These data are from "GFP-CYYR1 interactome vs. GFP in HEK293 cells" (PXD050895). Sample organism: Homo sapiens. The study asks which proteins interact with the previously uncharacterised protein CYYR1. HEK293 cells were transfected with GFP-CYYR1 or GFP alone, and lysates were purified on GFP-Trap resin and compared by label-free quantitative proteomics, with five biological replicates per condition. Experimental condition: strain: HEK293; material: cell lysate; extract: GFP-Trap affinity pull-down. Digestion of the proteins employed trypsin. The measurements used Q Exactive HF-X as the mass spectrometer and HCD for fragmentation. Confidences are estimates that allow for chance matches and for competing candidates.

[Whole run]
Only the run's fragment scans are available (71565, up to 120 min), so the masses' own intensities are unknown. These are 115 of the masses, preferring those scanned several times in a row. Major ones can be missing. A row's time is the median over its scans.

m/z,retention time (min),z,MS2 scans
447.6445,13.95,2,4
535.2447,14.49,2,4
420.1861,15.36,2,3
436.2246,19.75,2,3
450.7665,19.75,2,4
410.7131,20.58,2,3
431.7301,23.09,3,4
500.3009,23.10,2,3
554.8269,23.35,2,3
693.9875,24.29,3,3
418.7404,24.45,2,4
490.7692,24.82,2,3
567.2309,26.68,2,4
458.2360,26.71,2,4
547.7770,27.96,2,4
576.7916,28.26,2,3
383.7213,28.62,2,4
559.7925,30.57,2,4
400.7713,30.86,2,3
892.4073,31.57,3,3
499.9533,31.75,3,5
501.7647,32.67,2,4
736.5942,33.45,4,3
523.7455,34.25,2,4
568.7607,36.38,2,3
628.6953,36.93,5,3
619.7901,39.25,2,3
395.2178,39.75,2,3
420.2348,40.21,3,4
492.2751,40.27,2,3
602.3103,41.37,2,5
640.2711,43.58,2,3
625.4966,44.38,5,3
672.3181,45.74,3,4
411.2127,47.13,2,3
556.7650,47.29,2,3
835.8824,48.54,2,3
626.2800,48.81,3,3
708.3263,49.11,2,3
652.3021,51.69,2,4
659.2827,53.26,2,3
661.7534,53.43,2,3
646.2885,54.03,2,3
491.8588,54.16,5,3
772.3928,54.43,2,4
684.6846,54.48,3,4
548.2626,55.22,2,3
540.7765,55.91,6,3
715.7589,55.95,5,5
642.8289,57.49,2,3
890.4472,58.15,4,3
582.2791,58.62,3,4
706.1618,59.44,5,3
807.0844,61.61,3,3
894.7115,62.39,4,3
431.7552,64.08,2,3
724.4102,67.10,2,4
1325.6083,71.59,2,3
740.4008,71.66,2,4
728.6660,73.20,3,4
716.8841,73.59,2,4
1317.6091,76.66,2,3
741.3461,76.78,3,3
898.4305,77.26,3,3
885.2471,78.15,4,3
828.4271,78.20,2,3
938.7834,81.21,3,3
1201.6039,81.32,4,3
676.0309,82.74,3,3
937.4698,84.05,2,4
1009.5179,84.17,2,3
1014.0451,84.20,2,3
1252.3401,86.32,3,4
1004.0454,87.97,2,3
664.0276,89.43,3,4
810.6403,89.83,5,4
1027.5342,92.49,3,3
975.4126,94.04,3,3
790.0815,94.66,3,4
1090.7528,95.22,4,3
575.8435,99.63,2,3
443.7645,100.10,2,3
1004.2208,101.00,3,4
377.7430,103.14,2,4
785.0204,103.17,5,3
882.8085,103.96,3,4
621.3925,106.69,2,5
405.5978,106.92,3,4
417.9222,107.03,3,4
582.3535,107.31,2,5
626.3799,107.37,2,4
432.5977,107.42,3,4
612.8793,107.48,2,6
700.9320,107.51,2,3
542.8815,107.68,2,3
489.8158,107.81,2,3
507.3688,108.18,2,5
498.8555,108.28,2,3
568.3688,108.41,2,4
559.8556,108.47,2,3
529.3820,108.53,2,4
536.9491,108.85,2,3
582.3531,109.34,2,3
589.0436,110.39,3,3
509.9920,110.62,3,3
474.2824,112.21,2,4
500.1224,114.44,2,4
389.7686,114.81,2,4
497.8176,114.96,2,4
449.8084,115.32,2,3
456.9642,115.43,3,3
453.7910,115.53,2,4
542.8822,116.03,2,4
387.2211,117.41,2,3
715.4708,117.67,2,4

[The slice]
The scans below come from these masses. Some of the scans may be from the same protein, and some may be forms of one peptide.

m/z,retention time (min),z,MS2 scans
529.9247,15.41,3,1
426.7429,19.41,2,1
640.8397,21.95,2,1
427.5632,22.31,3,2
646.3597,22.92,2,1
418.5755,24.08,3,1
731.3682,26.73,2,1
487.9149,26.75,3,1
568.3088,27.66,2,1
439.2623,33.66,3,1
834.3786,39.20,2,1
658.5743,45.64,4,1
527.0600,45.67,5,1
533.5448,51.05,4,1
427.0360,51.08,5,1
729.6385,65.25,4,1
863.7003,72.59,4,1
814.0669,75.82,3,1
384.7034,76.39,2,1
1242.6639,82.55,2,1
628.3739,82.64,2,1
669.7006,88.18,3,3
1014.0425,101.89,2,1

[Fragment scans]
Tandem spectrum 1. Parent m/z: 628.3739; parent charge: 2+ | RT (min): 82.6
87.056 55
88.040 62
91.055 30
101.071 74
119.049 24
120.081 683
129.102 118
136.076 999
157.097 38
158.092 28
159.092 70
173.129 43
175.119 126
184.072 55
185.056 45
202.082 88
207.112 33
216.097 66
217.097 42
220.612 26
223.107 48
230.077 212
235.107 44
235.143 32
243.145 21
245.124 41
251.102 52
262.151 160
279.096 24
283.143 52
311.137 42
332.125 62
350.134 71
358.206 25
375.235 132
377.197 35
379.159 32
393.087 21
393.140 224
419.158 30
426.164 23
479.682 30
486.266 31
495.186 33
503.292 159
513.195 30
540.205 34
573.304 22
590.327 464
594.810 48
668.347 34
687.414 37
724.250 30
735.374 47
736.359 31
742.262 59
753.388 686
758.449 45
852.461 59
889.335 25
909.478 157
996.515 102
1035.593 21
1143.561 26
Annotated peaks: 175.119 = y_1, 503.292 = y_5, 687.414 = y_7, 758.449 = y_8, 157.097 = b_2, 158.092 = y_1-17, 486.266 = y_5-17, 129.102 = a_2, 88.040 = immonium D
Suggested sequence: GVIDLAALGITGR
Reliability: probable
Next best: -
Source protein: Phosphoinositide 3-kinase regulatory subunit 4 (PIK3R4, Q99570)

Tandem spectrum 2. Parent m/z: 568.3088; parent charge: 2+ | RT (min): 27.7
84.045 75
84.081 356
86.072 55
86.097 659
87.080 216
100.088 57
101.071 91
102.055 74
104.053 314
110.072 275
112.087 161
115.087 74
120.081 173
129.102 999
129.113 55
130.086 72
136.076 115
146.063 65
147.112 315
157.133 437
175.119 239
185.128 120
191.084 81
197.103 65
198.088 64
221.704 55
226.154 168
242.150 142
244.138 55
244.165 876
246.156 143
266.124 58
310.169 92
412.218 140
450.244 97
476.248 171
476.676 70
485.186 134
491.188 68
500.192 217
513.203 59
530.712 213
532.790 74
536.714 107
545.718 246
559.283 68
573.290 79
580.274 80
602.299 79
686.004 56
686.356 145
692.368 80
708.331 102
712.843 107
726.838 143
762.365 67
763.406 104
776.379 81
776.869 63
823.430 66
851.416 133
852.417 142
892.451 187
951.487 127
Annotated peaks: 147.112 = y_1, 244.165 = y_2, 573.290 = y_5, 823.430 = y_7, 412.218 = y_7^2+, 951.487 = y_9, 476.248 = y_9^2+, 532.790 = y_10^2+, 185.128 = b_2, 242.150 = b_3, 450.244 = b_5, 692.368 = b_7, 763.406 = b_8, 892.451 = b_9, 129.102 = y_1-18, 130.086 = y_1-17, 226.154 = y_2-18, 157.133 = a_2, 266.124 = GAH internal, 84.045 = immonium E-18, 84.081 = immonium K-17, 86.097 = immonium L/I, 102.055 = immonium E, 110.072 = immonium H
Suggested sequence: ALGAHLEAEPK
Reliability: confident
Next best: -
Source protein: Gamma-taxilin (TXLNG, Q9NUQ3)

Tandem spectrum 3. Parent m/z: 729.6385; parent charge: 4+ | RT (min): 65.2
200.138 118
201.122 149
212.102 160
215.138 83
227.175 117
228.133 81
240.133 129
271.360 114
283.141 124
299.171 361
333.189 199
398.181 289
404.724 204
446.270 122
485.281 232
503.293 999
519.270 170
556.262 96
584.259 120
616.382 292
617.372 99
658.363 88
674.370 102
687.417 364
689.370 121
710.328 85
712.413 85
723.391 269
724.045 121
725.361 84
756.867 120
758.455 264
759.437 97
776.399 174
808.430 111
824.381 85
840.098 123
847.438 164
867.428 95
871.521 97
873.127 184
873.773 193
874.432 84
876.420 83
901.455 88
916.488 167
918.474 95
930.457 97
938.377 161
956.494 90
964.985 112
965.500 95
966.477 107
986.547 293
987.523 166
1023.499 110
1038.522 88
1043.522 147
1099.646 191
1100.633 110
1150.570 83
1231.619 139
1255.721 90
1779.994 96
Relative to scan 1, the neutral mass is about 1659.79 Da heavier. Shared peaks include that scan's y_5, y_7 and y_8.
Annotated peaks: 333.189 = y_3, 446.270 = y_4, 503.293 = y_5, 616.382 = y_6, 687.417 = y_7, 758.455 = y_8, 871.521 = y_9, 986.547 = y_10, 1099.646 = y_11, 1255.721 = y_13, 840.098 = y_24^3+, 873.127 = y_25^3+, 299.171 = b_3, 965.500 = b_18^2+, 1150.570 = b_22^2+, 485.281 = y_5-18, 956.494 = b_18-18^2+, 200.138 = NI-28 internal, 215.138 = IT internal, 228.133 = NI internal
Suggested sequence: ANIVDQSHLHDSSQKGVIDLAALGITGR
Reliability: probable
Next best: -
Source protein: Phosphoinositide 3-kinase regulatory subunit 4 (PIK3R4, Q99570)

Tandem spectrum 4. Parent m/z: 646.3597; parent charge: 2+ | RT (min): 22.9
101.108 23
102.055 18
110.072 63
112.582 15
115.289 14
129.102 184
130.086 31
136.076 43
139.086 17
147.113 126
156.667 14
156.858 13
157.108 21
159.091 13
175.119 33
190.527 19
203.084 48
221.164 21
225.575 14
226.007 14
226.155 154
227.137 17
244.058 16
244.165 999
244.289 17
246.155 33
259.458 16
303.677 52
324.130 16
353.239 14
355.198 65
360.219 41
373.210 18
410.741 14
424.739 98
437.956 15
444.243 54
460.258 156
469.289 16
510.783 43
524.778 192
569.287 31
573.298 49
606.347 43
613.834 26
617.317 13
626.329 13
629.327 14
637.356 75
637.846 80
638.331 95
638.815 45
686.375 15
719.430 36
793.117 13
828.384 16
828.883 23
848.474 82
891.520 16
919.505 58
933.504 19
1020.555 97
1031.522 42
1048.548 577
Compared with scan 2, this peptide measures about 156.10 Da heavier. Recurring here: that scan's y_1 and y_2. Shifted by that mass: that scan's b_5 to 606.347 (b_6 here), b_7 to 848.474 (b_8 here), b_8 to 919.505 (b_9 here), b_9 to 1048.548 (b_10 here).
Annotated peaks: 147.113 = y_1, 244.165 = y_2, 373.210 = y_3, 444.243 = y_4, 686.375 = y_6, 469.289 = b_5, 606.347 = b_6, 303.677 = b_6^2+, 719.430 = b_7, 360.219 = b_7^2+, 848.474 = b_8, 424.739 = b_8^2+, 919.505 = b_9, 460.258 = b_9^2+, 1048.548 = b_10, 524.778 = b_10^2+, 129.102 = y_1-18, 130.086 = y_1-17, 226.155 = y_2-18, 227.137 = y_2-17, 355.198 = y_3-18, 1031.522 = b_10-17, 891.520 = a_9, 1020.555 = a_10, 637.356 = prec-18^2+, 637.846 = prec-17^2+, 101.108 = immonium K, 102.055 = immonium E, 110.072 = immonium H
Suggested sequence: RALGAHLEAEPK
Reliability: confident
Next best: -
Source protein: Gamma-taxilin (TXLNG, Q9NUQ3)

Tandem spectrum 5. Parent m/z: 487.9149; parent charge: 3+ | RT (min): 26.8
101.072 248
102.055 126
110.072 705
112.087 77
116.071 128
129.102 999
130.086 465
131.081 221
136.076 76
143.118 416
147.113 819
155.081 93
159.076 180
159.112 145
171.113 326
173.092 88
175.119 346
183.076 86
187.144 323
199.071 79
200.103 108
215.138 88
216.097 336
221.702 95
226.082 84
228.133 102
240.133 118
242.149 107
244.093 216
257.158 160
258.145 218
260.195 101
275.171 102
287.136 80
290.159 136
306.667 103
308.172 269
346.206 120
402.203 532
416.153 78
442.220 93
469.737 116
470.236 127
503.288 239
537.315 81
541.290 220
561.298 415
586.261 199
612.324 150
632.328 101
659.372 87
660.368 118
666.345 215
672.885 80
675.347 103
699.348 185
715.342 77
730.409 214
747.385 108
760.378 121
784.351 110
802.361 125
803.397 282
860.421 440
Annotated peaks: 147.113 = y_1, 275.171 = y_2, 346.206 = y_3, 561.298 = y_5, 660.368 = y_6, 747.385 = y_7, 442.220 = b_4, 541.290 = b_5, 612.324 = b_6, 306.667 = b_6^2+, 715.342 = b_7, 802.361 = b_8, 129.102 = y_1-18, 130.086 = y_1-17, 257.158 = y_2-18, 258.145 = y_2-17, 784.351 = b_8-18, 228.133 = GVA internal, 287.136 = SQA internal, 101.072 = immonium Q, 112.087 = immonium R-17
Suggested sequence: MRPGVACSVSQAQK
Reliability: confident
Next best: -
Source protein: Large ribosomal subunit protein uL6 (RPL9, P32969)
Likely co-fragmented peptide: GLHYDIQK, 2+, precursor 487.26. Ions: 171.113 = b_2, 308.172 = b_3, 586.261 = b_5, 666.345 = y_5, 699.348 = b_6, 803.397 = y_6

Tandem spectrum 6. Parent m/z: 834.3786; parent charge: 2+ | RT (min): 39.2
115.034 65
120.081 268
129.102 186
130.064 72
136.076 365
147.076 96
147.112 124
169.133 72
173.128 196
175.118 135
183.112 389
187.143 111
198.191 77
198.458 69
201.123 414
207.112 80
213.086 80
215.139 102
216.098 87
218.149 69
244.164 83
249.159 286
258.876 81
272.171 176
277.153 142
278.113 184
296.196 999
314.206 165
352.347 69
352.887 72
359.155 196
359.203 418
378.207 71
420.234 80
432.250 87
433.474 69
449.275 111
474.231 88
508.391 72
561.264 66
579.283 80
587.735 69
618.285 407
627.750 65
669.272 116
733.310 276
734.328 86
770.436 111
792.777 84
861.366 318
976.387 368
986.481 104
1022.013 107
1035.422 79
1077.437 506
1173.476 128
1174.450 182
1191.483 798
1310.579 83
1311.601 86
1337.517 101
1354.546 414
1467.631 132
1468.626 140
Annotated peaks: 175.118 = y_1, 272.171 = y_2, 359.203 = y_3, 474.231 = y_4, 561.264 = y_5, 618.285 = y_6, 733.310 = y_7, 861.366 = y_8, 976.387 = y_9, 1077.437 = y_10, 1191.483 = y_11, 1354.546 = y_12, 1467.631 = y_13, 201.123 = b_2, 314.206 = b_3, 1173.476 = y_11-18, 1174.450 = y_11-17, 587.735 = y_11-17^2+, 1337.517 = y_12-17, 183.112 = b_2-18, 296.196 = b_3-18, 173.128 = a_2, 187.143 = TL-28 internal, 215.139 = TL internal, 216.098 = NT internal, 249.159 = LY-28 internal, 277.153 = LY internal, 278.113 = YN internal, 136.076 = immonium Y, 1468.626 = y_13 iso1
Suggested sequence: VTLYNTDQDGSDSPR
Reliability: confident
Next best: -
Source protein: Forkhead box protein J3 (FOXJ3, Q9UPW0)

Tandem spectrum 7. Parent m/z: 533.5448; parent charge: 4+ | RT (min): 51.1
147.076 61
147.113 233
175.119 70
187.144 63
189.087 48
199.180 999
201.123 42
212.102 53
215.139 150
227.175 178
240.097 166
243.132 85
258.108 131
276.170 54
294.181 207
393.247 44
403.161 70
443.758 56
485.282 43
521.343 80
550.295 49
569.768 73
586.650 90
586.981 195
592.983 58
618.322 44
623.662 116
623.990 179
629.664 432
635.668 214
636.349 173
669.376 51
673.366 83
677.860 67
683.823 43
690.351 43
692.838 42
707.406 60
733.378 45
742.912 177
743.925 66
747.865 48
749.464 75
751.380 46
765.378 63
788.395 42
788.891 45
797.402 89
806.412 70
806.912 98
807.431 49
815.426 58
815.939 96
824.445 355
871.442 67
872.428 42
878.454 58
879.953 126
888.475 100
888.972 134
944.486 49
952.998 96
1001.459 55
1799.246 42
Annotated peaks: 147.113 = y_1, 294.181 = y_2, 393.247 = y_3, 521.343 = y_4, 749.464 = y_6, 443.758 = y_7^2+, 707.406 = y_11^2+, 742.912 = y_12^2+, 824.445 = y_13^2+, 888.475 = y_14^2+, 952.998 = y_15^2+, 635.668 = y_15^3+, 673.366 = y_16^3+, 227.175 = b_2, 276.170 = y_2-18, 815.939 = y_13-17^2+, 879.953 = y_14-17^2+, 944.486 = y_15-17^2+, 485.282 = b_8-18^2+, 550.295 = b_9-17^2+, 797.402 = b_13-17^2+, 199.180 = a_2, 215.139 = IE-28 internal, 240.097 = EQ-18 internal, 243.132 = IE internal, 258.108 = EQ internal, 888.972 = y_14^2+ iso1
Suggested sequence: LIEQYALREEHIDKVFK
Reliability: confident
Next best: -
Source protein: Gamma-taxilin (TXLNG, Q9NUQ3)

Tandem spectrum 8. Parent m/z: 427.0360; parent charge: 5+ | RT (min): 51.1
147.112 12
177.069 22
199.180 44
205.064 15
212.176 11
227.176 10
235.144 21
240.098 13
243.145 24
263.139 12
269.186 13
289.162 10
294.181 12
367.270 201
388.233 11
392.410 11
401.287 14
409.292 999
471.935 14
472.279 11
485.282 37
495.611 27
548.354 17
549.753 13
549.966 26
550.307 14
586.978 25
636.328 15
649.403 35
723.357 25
The same neutral mass as scan 7, in a different charge state and at about the same time. Shared peaks include that scan's b_2, y_1 and y_2.
Annotated peaks: 147.112 = y_1, 294.181 = y_2, 471.935 = y_11^3+, 495.611 = y_12^3+, 549.966 = y_13^3+, 227.176 = b_2, 485.282 = b_8-18^2+, 199.180 = a_2
Suggested sequence: LIEQYALREEHIDKVFK
Reliability: probable
Next best: -
Source protein: Gamma-taxilin (TXLNG, Q9NUQ3)

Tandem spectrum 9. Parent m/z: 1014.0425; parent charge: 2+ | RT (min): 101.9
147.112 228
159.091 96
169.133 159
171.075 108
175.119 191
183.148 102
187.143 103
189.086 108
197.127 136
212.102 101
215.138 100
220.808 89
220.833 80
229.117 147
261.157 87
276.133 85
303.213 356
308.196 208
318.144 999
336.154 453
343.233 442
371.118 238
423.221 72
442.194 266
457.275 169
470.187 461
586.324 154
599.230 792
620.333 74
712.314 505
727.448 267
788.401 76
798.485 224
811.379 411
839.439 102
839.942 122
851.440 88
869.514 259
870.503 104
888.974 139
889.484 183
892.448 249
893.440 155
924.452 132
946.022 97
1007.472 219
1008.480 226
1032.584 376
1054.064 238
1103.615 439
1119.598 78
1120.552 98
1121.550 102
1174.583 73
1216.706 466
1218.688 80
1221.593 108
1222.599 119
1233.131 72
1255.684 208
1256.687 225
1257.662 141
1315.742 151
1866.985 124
Annotated peaks: 175.119 = y_1, 303.213 = y_2, 727.448 = y_6, 798.485 = y_7, 869.514 = y_8, 1032.584 = y_9, 1103.615 = y_10, 1216.706 = y_11, 371.118 = b_4, 470.187 = b_5, 599.230 = b_6, 712.314 = b_7, 811.379 = b_8, 924.452 = b_9, 171.075 = a_2, 442.194 = a_5
Suggested sequence: (pyro)-QSGDVELVLAYAAPVLDKR
Reliability: confident
Next best: -
Source protein: Probable inactive tRNA-specific adenosine deaminase-like protein 3 (ADAT3, Q96EY9)
Likely co-fragmented peptide: STFLPPLPTSVQNLAHPPEVVLTDFQTLDGSQYNPVK, 4+, precursor 1013.28. Ions: 147.112 = y_1, 189.086 = b_2, 336.154 = b_3, 343.233 = y_3, 457.275 = y_4, 892.448 = y_8, 1007.472 = y_9

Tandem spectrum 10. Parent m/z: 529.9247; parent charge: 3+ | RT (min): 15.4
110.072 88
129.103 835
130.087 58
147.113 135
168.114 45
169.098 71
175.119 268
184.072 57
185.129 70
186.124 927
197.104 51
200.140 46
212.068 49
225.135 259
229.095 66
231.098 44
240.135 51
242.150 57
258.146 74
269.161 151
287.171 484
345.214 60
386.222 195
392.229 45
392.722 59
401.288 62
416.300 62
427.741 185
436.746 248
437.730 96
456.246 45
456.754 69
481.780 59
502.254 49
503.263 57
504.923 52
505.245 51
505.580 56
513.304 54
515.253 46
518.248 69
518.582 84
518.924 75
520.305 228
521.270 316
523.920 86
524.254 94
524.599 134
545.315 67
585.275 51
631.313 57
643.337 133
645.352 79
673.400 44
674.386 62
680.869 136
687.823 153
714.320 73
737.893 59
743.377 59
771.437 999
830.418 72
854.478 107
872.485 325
Annotated peaks: 175.119 = y_1, 437.730 = y_9^2+, 502.254 = y_10^2+, 687.823 = y_15^2+, 585.275 = b_7, 714.320 = b_8, 197.104 = b_2-17, 523.920 = prec-18^3+, 524.254 = prec-17^3+
Suggested sequence: GRGGGAEEATEAGRGGR
Reliability: probable
Next best: -
Source protein: Gamma-taxilin (TXLNG, Q9NUQ3)

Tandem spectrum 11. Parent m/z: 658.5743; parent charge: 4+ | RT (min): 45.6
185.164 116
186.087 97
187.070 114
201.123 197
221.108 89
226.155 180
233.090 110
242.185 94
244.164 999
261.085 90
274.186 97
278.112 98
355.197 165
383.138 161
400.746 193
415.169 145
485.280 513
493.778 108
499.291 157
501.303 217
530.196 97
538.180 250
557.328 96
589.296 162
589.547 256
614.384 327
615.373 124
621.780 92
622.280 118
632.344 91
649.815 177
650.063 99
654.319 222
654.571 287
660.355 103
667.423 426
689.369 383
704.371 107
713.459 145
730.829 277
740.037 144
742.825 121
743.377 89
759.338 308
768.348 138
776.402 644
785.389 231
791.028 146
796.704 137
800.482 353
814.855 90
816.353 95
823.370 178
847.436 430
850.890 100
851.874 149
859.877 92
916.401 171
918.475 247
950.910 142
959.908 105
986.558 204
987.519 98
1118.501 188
Annotated peaks: 244.164 = y_2, 501.303 = y_4, 614.384 = y_5, 713.459 = y_6, 800.482 = y_7, 400.746 = y_7^2+, 986.558 = y_9, 493.778 = y_9^2+, 785.389 = y_22^3+, 589.296 = y_22^4+, 278.112 = b_2, 415.169 = b_3, 530.196 = b_4, 621.780 = b_11^2+, 730.829 = b_13^2+, 759.338 = b_14^2+, 823.370 = b_15^2+, 851.874 = b_16^2+, 916.401 = b_17^2+, 959.908 = b_18^2+, 796.704 = b_22^3+, 226.155 = y_2-18, 355.197 = y_3-18, 261.085 = b_2-17, 814.855 = b_15-17^2+, 950.910 = b_18-18^2+, 654.319 = prec-17^4+, 186.087 = GQ internal, 187.070 = GE internal, 242.185 = LK internal, 589.547 = y_22^4+ iso1, 622.280 = b_11^2+ iso1, 654.571 = prec-17^4+ iso1
Suggested sequence: YNHDGEAGRLEAFGQGESVLKEPK
Reliability: confident
Next best: -
Source protein: Protein misato homolog 1 (MSTO1, Q9BUK6)

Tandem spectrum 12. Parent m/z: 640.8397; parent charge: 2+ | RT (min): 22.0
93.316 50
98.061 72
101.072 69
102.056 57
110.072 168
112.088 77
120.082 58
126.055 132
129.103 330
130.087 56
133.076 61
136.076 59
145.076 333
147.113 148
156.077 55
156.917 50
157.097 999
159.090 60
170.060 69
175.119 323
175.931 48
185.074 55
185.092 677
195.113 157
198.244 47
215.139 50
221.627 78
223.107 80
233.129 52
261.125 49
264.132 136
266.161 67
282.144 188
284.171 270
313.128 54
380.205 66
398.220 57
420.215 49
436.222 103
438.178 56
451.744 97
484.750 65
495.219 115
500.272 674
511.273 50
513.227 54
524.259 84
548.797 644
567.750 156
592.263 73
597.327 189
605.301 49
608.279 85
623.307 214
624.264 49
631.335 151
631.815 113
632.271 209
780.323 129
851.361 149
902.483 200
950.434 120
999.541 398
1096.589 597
Annotated peaks: 147.113 = y_1, 902.483 = y_8, 451.744 = y_8^2+, 999.541 = y_9, 500.272 = y_9^2+, 1096.589 = y_10, 548.797 = y_10^2+, 597.327 = y_11^2+, 185.092 = b_2, 282.144 = b_3, 129.103 = y_1-18, 130.087 = y_1-17, 264.132 = b_3-18, 157.097 = a_2, 195.113 = PP internal, 233.129 = PY-28 internal, 261.125 = PY internal, 112.088 = immonium R-17, 136.076 = immonium Y
Suggested sequence: SPPPPYPGNARK
Reliability: probable
Next best: -
Source protein: Cysteine and tyrosine-rich protein 1 (CYYR1, Q96J86)

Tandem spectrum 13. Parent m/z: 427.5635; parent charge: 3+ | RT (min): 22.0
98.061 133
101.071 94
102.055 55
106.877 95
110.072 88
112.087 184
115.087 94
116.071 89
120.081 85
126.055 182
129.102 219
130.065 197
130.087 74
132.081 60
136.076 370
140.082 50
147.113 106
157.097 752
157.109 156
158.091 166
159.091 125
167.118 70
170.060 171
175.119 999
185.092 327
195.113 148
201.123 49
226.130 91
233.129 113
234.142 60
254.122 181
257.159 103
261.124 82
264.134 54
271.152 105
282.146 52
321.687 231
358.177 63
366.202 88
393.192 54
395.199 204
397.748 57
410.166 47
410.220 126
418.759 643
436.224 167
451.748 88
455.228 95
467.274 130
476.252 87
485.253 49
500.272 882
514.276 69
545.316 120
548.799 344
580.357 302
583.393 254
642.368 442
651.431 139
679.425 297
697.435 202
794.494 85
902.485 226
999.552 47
Same neutral mass as scan 12, at another charge and at about the same time. Shared peaks include scan 12's b_2, b_3, y_1, y_8, y_8^2+, y_9^2+ and y_10^2+.
Annotated peaks: 147.113 = y_1, 545.316 = y_5, 642.368 = y_6, 321.687 = y_6^2+, 902.485 = y_8, 451.748 = y_8^2+, 500.272 = y_9^2+, 548.799 = y_10^2+, 366.202 = y_10^3+, 185.092 = b_2, 282.146 = b_3, 476.252 = b_5, 129.102 = y_1-18, 130.087 = y_1-17, 264.134 = b_3-18, 157.097 = a_2, 358.177 = PPY internal, 455.228 = PPPY internal, 112.087 = immonium R-17, 136.076 = immonium Y
Suggested sequence: SPPPPYPGNARK
Reliability: confident
Next best: -
Source protein: Cysteine and tyrosine-rich protein 1 (CYYR1, Q96J86)

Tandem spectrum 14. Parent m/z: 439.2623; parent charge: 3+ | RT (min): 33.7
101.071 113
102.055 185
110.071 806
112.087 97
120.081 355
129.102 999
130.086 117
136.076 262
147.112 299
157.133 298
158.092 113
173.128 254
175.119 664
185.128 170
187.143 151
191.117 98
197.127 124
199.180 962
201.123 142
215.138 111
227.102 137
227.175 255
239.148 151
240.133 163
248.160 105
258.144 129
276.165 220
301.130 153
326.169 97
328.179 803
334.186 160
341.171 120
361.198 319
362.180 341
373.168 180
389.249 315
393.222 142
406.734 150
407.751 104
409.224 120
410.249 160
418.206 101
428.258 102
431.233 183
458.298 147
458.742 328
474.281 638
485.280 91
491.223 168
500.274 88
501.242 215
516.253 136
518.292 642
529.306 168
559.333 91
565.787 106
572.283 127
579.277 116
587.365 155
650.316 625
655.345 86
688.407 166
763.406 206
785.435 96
Annotated peaks: 175.119 = y_1, 361.198 = y_2, 474.281 = y_3, 587.365 = y_4, 688.407 = y_5, 158.092 = y_1-17, 102.055 = immonium E, 112.087 = immonium R-17
Suggested sequence: KLEKETIIWR
Reliability: probable
Next best: -
Source protein: Gamma-taxilin (TXLNG, Q9NUQ3)

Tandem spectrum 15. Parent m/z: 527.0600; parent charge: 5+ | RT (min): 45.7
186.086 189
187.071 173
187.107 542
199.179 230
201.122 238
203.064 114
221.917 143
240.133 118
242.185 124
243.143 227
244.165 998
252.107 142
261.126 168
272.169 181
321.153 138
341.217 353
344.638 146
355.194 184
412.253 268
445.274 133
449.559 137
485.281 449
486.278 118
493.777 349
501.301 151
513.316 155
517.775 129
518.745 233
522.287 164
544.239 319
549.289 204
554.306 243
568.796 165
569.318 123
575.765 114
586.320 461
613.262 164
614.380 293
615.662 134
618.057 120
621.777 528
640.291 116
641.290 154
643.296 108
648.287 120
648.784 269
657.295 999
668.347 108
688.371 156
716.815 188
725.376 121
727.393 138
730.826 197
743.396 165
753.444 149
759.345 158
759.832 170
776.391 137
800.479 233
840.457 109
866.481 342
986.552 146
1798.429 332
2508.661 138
The same neutral mass as scan 11, in a different charge state and at about the same time. The peaks in common include scan 11's b_13^2+, b_14^2+, y_2, y_4, y_5, y_7, y_9 and y_9^2+.
Annotated peaks: 244.165 = y_2, 187.107 = y_3^2+, 501.301 = y_4, 614.380 = y_5, 800.479 = y_7, 986.552 = y_9, 493.777 = y_9^2+, 586.320 = y_11^2+, 615.662 = y_17^3+, 621.777 = b_11^2+, 657.295 = b_12^2+, 730.826 = b_13^2+, 759.345 = b_14^2+, 640.291 = b_18^3+, 355.194 = y_3-18, 549.289 = y_10-17^2+, 613.262 = b_11-17^2+, 648.287 = b_12-18^2+, 648.784 = b_12-17^2+, 186.086 = GQ internal, 187.071 = GE internal, 242.185 = LK internal, 252.107 = NH internal
Suggested sequence: YNHDGEAGRLEAFGQGESVLKEPK
Reliability: confident
Next best: -
Source protein: Protein misato homolog 1 (MSTO1, Q9BUK6)

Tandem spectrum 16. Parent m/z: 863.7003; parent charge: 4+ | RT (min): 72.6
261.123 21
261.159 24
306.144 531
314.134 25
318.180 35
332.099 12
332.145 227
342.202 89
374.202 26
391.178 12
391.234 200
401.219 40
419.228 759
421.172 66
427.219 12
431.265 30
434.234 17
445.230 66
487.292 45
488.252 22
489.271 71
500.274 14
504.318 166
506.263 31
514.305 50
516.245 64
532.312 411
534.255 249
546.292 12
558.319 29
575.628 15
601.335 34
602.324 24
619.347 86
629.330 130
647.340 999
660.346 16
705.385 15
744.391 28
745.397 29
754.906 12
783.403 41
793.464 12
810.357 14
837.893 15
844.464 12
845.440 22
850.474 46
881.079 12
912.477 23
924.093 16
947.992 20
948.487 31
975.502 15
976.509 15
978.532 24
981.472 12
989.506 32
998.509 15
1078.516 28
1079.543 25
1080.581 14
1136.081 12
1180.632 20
Annotated peaks: 434.234 = y_4, 793.464 = y_7, 850.474 = y_8, 978.532 = y_9, 1180.632 = y_11, 975.502 = y_27^3+, 754.906 = b_14^2+, 575.628 = b_16^3+, 912.477 = b_17^2+, 947.992 = b_18^2+, 998.509 = b_19^2+, 1136.081 = b_21^2+, 989.506 = b_19-18^2+, 948.487 = b_18^2+ iso1
Suggested sequence: RGPESLPVGHHDIITDVATFQTTQGFIVTASR at M+1
Reliability: probable
Next best: -
Source protein: Phosphoinositide 3-kinase regulatory subunit 4 (PIK3R4, Q99570)

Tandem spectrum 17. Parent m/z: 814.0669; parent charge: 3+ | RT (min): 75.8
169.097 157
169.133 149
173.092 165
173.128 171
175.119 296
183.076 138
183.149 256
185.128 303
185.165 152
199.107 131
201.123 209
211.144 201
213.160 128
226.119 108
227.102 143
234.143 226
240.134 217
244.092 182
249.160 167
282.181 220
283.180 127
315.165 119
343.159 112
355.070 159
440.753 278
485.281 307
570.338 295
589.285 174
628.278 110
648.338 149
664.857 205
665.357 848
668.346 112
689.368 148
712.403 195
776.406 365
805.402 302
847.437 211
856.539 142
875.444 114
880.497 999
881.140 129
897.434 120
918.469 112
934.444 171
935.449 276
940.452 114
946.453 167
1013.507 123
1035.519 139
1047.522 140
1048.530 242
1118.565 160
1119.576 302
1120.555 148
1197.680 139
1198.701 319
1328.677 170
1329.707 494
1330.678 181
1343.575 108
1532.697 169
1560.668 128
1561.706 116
Annotated peaks: 175.119 = y_1, 570.338 = y_5, 712.403 = y_7, 880.497 = y_9, 440.753 = y_9^2+, 628.278 = b_11^2+, 1560.668 = b_14, 1532.697 = a_14
Suggested sequence: GTYDFRPFPACSFAPAAAPQAVR
Reliability: possible
Next best: -
Source protein: Probable inactive tRNA-specific adenosine deaminase-like protein 3 (ADAT3, Q96EY9), if the peptide is right
Likely co-fragmented peptide: ALIPLALEGTDVGQTK, 2+, precursor 813.46. Ions: 185.128 = b_2, 805.402 = y_8, 934.444 = y_9, 1047.522 = y_10, 1118.565 = y_11

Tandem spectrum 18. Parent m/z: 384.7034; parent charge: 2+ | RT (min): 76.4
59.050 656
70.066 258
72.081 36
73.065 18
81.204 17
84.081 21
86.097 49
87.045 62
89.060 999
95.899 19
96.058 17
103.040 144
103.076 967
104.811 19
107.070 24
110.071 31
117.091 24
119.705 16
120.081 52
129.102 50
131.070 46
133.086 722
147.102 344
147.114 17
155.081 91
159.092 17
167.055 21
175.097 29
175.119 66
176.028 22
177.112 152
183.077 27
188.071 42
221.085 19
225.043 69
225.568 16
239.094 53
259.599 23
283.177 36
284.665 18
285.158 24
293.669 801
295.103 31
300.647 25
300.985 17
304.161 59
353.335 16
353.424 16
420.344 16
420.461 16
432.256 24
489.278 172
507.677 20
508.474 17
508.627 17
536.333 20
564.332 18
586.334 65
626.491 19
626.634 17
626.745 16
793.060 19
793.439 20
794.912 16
Annotated peaks: no assignments
Suggested sequence: unassigned

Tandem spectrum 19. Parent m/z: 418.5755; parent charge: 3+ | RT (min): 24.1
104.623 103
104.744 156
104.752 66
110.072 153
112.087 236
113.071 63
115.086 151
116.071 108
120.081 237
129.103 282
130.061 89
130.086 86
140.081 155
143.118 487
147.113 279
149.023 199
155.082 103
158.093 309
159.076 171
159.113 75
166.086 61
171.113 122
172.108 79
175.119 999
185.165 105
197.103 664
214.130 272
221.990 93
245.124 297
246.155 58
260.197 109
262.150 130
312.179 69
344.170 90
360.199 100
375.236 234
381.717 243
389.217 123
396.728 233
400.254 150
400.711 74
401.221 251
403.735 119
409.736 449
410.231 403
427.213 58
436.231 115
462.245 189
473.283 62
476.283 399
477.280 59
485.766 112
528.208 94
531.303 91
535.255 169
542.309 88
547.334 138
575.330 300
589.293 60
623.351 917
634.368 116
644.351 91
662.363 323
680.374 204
Annotated peaks: 147.113 = y_1, 400.711 = y_6^2+, 436.231 = y_7^2+, 485.766 = y_8^2+, 542.309 = y_9^2+, 171.113 = b_2, 129.103 = y_1-18, 130.086 = y_1-17, 143.118 = a_2, 110.072 = immonium H
Suggested sequence: GLLVAHLHEHK
Reliability: likely
Next best: -
Source protein: Phosphoinositide 3-kinase regulatory subunit 4 (PIK3R4, Q99570), if the peptide is right

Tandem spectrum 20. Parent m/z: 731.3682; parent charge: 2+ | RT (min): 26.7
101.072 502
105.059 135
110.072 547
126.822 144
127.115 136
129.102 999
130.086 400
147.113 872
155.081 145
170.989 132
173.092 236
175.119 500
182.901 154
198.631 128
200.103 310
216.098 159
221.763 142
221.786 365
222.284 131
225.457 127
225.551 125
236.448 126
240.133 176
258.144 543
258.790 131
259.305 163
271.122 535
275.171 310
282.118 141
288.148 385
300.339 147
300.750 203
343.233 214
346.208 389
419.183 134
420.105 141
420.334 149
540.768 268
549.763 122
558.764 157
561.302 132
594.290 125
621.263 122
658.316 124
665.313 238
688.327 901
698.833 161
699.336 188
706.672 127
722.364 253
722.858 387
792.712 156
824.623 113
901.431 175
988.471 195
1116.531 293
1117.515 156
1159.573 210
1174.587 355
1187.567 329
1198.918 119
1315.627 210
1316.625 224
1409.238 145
The same neutral mass as scan 5, at another charge and at about the same time. The peaks in common include scan 5's y_1, y_2, y_3 and y_5.
Annotated peaks: 147.113 = y_1, 275.171 = y_2, 346.208 = y_3, 561.302 = y_5, 1174.587 = y_12, 288.148 = b_2, 901.431 = b_9, 988.471 = b_10, 1116.531 = b_11, 558.764 = b_11^2+, 1187.567 = b_12, 594.290 = b_12^2+, 1315.627 = b_13, 658.316 = b_13^2+, 129.102 = y_1-18, 130.086 = y_1-17, 258.144 = y_2-17, 271.122 = b_2-17, 549.763 = b_11-18^2+, 1159.573 = a_12, 722.364 = prec-18^2+, 722.858 = prec-17^2+, 101.072 = immonium Q, 1316.625 = b_13 iso1
Suggested sequence: MRPGVACSVSQAQK
Reliability: probable
Next best: -
Source protein: Large ribosomal subunit protein uL6 (RPL9, P32969)

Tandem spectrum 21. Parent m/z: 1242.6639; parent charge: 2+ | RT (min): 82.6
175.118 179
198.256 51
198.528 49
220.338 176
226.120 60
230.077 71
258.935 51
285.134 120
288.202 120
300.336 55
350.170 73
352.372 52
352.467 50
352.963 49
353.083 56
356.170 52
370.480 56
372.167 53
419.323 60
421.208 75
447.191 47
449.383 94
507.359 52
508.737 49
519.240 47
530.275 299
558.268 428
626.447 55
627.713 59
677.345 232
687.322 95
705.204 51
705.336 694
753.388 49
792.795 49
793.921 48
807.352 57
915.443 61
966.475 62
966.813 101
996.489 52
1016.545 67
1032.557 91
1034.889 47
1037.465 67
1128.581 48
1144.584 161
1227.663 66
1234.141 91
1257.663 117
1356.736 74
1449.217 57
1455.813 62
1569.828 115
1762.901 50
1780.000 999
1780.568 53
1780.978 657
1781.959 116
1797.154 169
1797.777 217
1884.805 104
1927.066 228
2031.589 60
Annotated peaks: 175.118 = y_1, 288.202 = y_2, 1016.545 = y_9, 1144.584 = y_10, 1257.663 = y_11, 1356.736 = y_12, 1455.813 = y_13, 1780.000 = y_16, 1927.066 = y_17, 1032.557 = y_18^2+, 350.170 = b_3, 421.208 = b_4, 558.268 = b_5, 705.336 = b_6, 1128.581 = b_10, 1227.663 = b_11, 687.322 = b_6-18, 530.275 = a_5, 1234.141 = prec-17^2+, 285.134 = HF internal, 356.170 = AHF internal, 372.167 = YAH internal
Suggested sequence: SVYAHFPINVVIQENGSLVEIR
Reliability: confident
Next best: -
Source protein: Large ribosomal subunit protein uL6 (RPL9, P32969)

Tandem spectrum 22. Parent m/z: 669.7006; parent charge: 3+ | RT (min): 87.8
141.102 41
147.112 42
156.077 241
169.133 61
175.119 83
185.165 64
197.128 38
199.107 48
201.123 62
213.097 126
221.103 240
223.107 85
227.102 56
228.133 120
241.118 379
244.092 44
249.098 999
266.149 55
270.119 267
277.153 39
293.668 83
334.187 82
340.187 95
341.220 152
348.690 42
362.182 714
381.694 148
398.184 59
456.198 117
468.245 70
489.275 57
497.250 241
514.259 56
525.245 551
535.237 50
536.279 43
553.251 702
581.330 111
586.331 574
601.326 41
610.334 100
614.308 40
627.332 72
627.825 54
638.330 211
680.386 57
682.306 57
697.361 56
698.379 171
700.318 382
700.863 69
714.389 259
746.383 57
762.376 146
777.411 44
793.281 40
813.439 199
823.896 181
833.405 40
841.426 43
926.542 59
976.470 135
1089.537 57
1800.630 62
Annotated peaks: 147.112 = y_1, 197.128 = b_2, 468.245 = b_5, 581.330 = b_6, 680.386 = b_7, 169.133 = a_2
Suggested sequence: VPPSSLVQERSFFVRMK
Reliability: probable
Next best: -
Source protein: Neuronal PAS domain-containing protein 1 (NPAS1, Q99742)

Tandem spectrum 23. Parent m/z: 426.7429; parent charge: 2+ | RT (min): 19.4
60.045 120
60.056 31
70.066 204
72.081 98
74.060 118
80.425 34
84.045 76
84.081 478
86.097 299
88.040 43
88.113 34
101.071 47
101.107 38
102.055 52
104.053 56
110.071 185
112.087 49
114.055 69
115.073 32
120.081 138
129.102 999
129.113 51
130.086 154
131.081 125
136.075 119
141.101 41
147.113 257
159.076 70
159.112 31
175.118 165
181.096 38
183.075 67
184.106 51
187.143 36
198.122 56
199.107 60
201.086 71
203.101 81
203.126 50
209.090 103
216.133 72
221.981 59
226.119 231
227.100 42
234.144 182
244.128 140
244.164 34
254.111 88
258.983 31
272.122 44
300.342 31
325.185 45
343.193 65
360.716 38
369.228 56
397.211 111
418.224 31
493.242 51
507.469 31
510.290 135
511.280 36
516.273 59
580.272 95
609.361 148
Annotated peaks: 147.113 = y_1, 234.144 = y_2, 397.211 = y_3, 510.290 = y_4, 609.361 = y_5, 369.228 = y_6^2+, 244.128 = b_2, 343.193 = b_3, 129.102 = y_1-18, 130.086 = y_1-17, 360.716 = y_6-17^2+, 226.119 = b_2-18, 227.100 = b_2-17, 325.185 = b_3-18, 88.040 = a_1, 216.133 = a_2, 418.224 = prec-17^2+, 60.045 = immonium S, 72.081 = immonium V, 84.081 = immonium K-17, 86.097 = immonium L/I, 101.107 = immonium K, 136.075 = immonium Y
Suggested sequence: DKVIYSK
Reliability: confident
Next best: -
Source protein: SNW domain-containing protein 1 (SNW1, Q13573)

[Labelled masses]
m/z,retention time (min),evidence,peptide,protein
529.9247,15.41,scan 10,GRGGGAEEATEAGRGGR,TXLNG
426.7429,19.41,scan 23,DKVIYSK,SNW1
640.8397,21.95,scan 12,SPPPPYPGNARK,CYYR1
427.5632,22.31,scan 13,SPPPPYPGNARK,CYYR1
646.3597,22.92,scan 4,RALGAHLEAEPK,TXLNG
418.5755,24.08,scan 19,GLLVAHLHEHK (uncertain),"PIK3R4, if the peptide is right"
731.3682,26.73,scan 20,MRPGVACSVSQAQK,RPL9
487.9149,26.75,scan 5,MRPGVACSVSQAQK,RPL9
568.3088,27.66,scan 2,ALGAHLEAEPK,TXLNG
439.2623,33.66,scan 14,KLEKETIIWR,TXLNG
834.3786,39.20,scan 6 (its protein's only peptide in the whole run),VTLYNTDQDGSDSPR,FOXJ3 (rests on one peptide)
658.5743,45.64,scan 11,YNHDGEAGRLEAFGQGESVLKEPK,MSTO1
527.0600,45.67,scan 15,YNHDGEAGRLEAFGQGESVLKEPK,MSTO1
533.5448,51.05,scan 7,LIEQYALREEHIDKVFK,TXLNG
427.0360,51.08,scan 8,LIEQYALREEHIDKVFK,TXLNG
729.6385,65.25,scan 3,ANIVDQSHLHDSSQKGVIDLAALGITGR,PIK3R4
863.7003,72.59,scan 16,RGPESLPVGHHDIITDVATFQTTQGFIVTASR at M+1,PIK3R4
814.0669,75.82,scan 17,GTYDFRPFPACSFAPAAAPQAVR (uncertain),"ADAT3, if the peptide is right"
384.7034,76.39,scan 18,not assigned,-
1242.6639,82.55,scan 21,SVYAHFPINVVIQENGSLVEIR,RPL9
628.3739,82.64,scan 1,GVIDLAALGITGR,PIK3R4
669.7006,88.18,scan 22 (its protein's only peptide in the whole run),VPPSSLVQERSFFVRMK,NPAS1 (rests on one peptide)
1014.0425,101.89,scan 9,(pyro)-QSGDVELVLAYAAPVLDKR,ADAT3

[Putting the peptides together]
- Scans 1, 3 and 16: 3 peptides of Phosphoinositide 3-kinase regulatory subunit 4 (PIK3R4, Q99570). These scans cover residues 802-829 and 1319-1350 of its 1358 residues. Scan 19 may belong here too.
- Scans 2, 4, 7, 8, 10 and 14: 5 peptides of Gamma-taxilin (TXLNG, Q9NUQ3). These scans cover residues 11-27, 279-295, 391-400 and 495-506 of its 528 residues.
- Scans 5, 20 and 21: 2 peptides of Large ribosomal subunit protein uL6 (RPL9, P32969). These scans cover residues 94-115 and 128-141 of its 192 residues.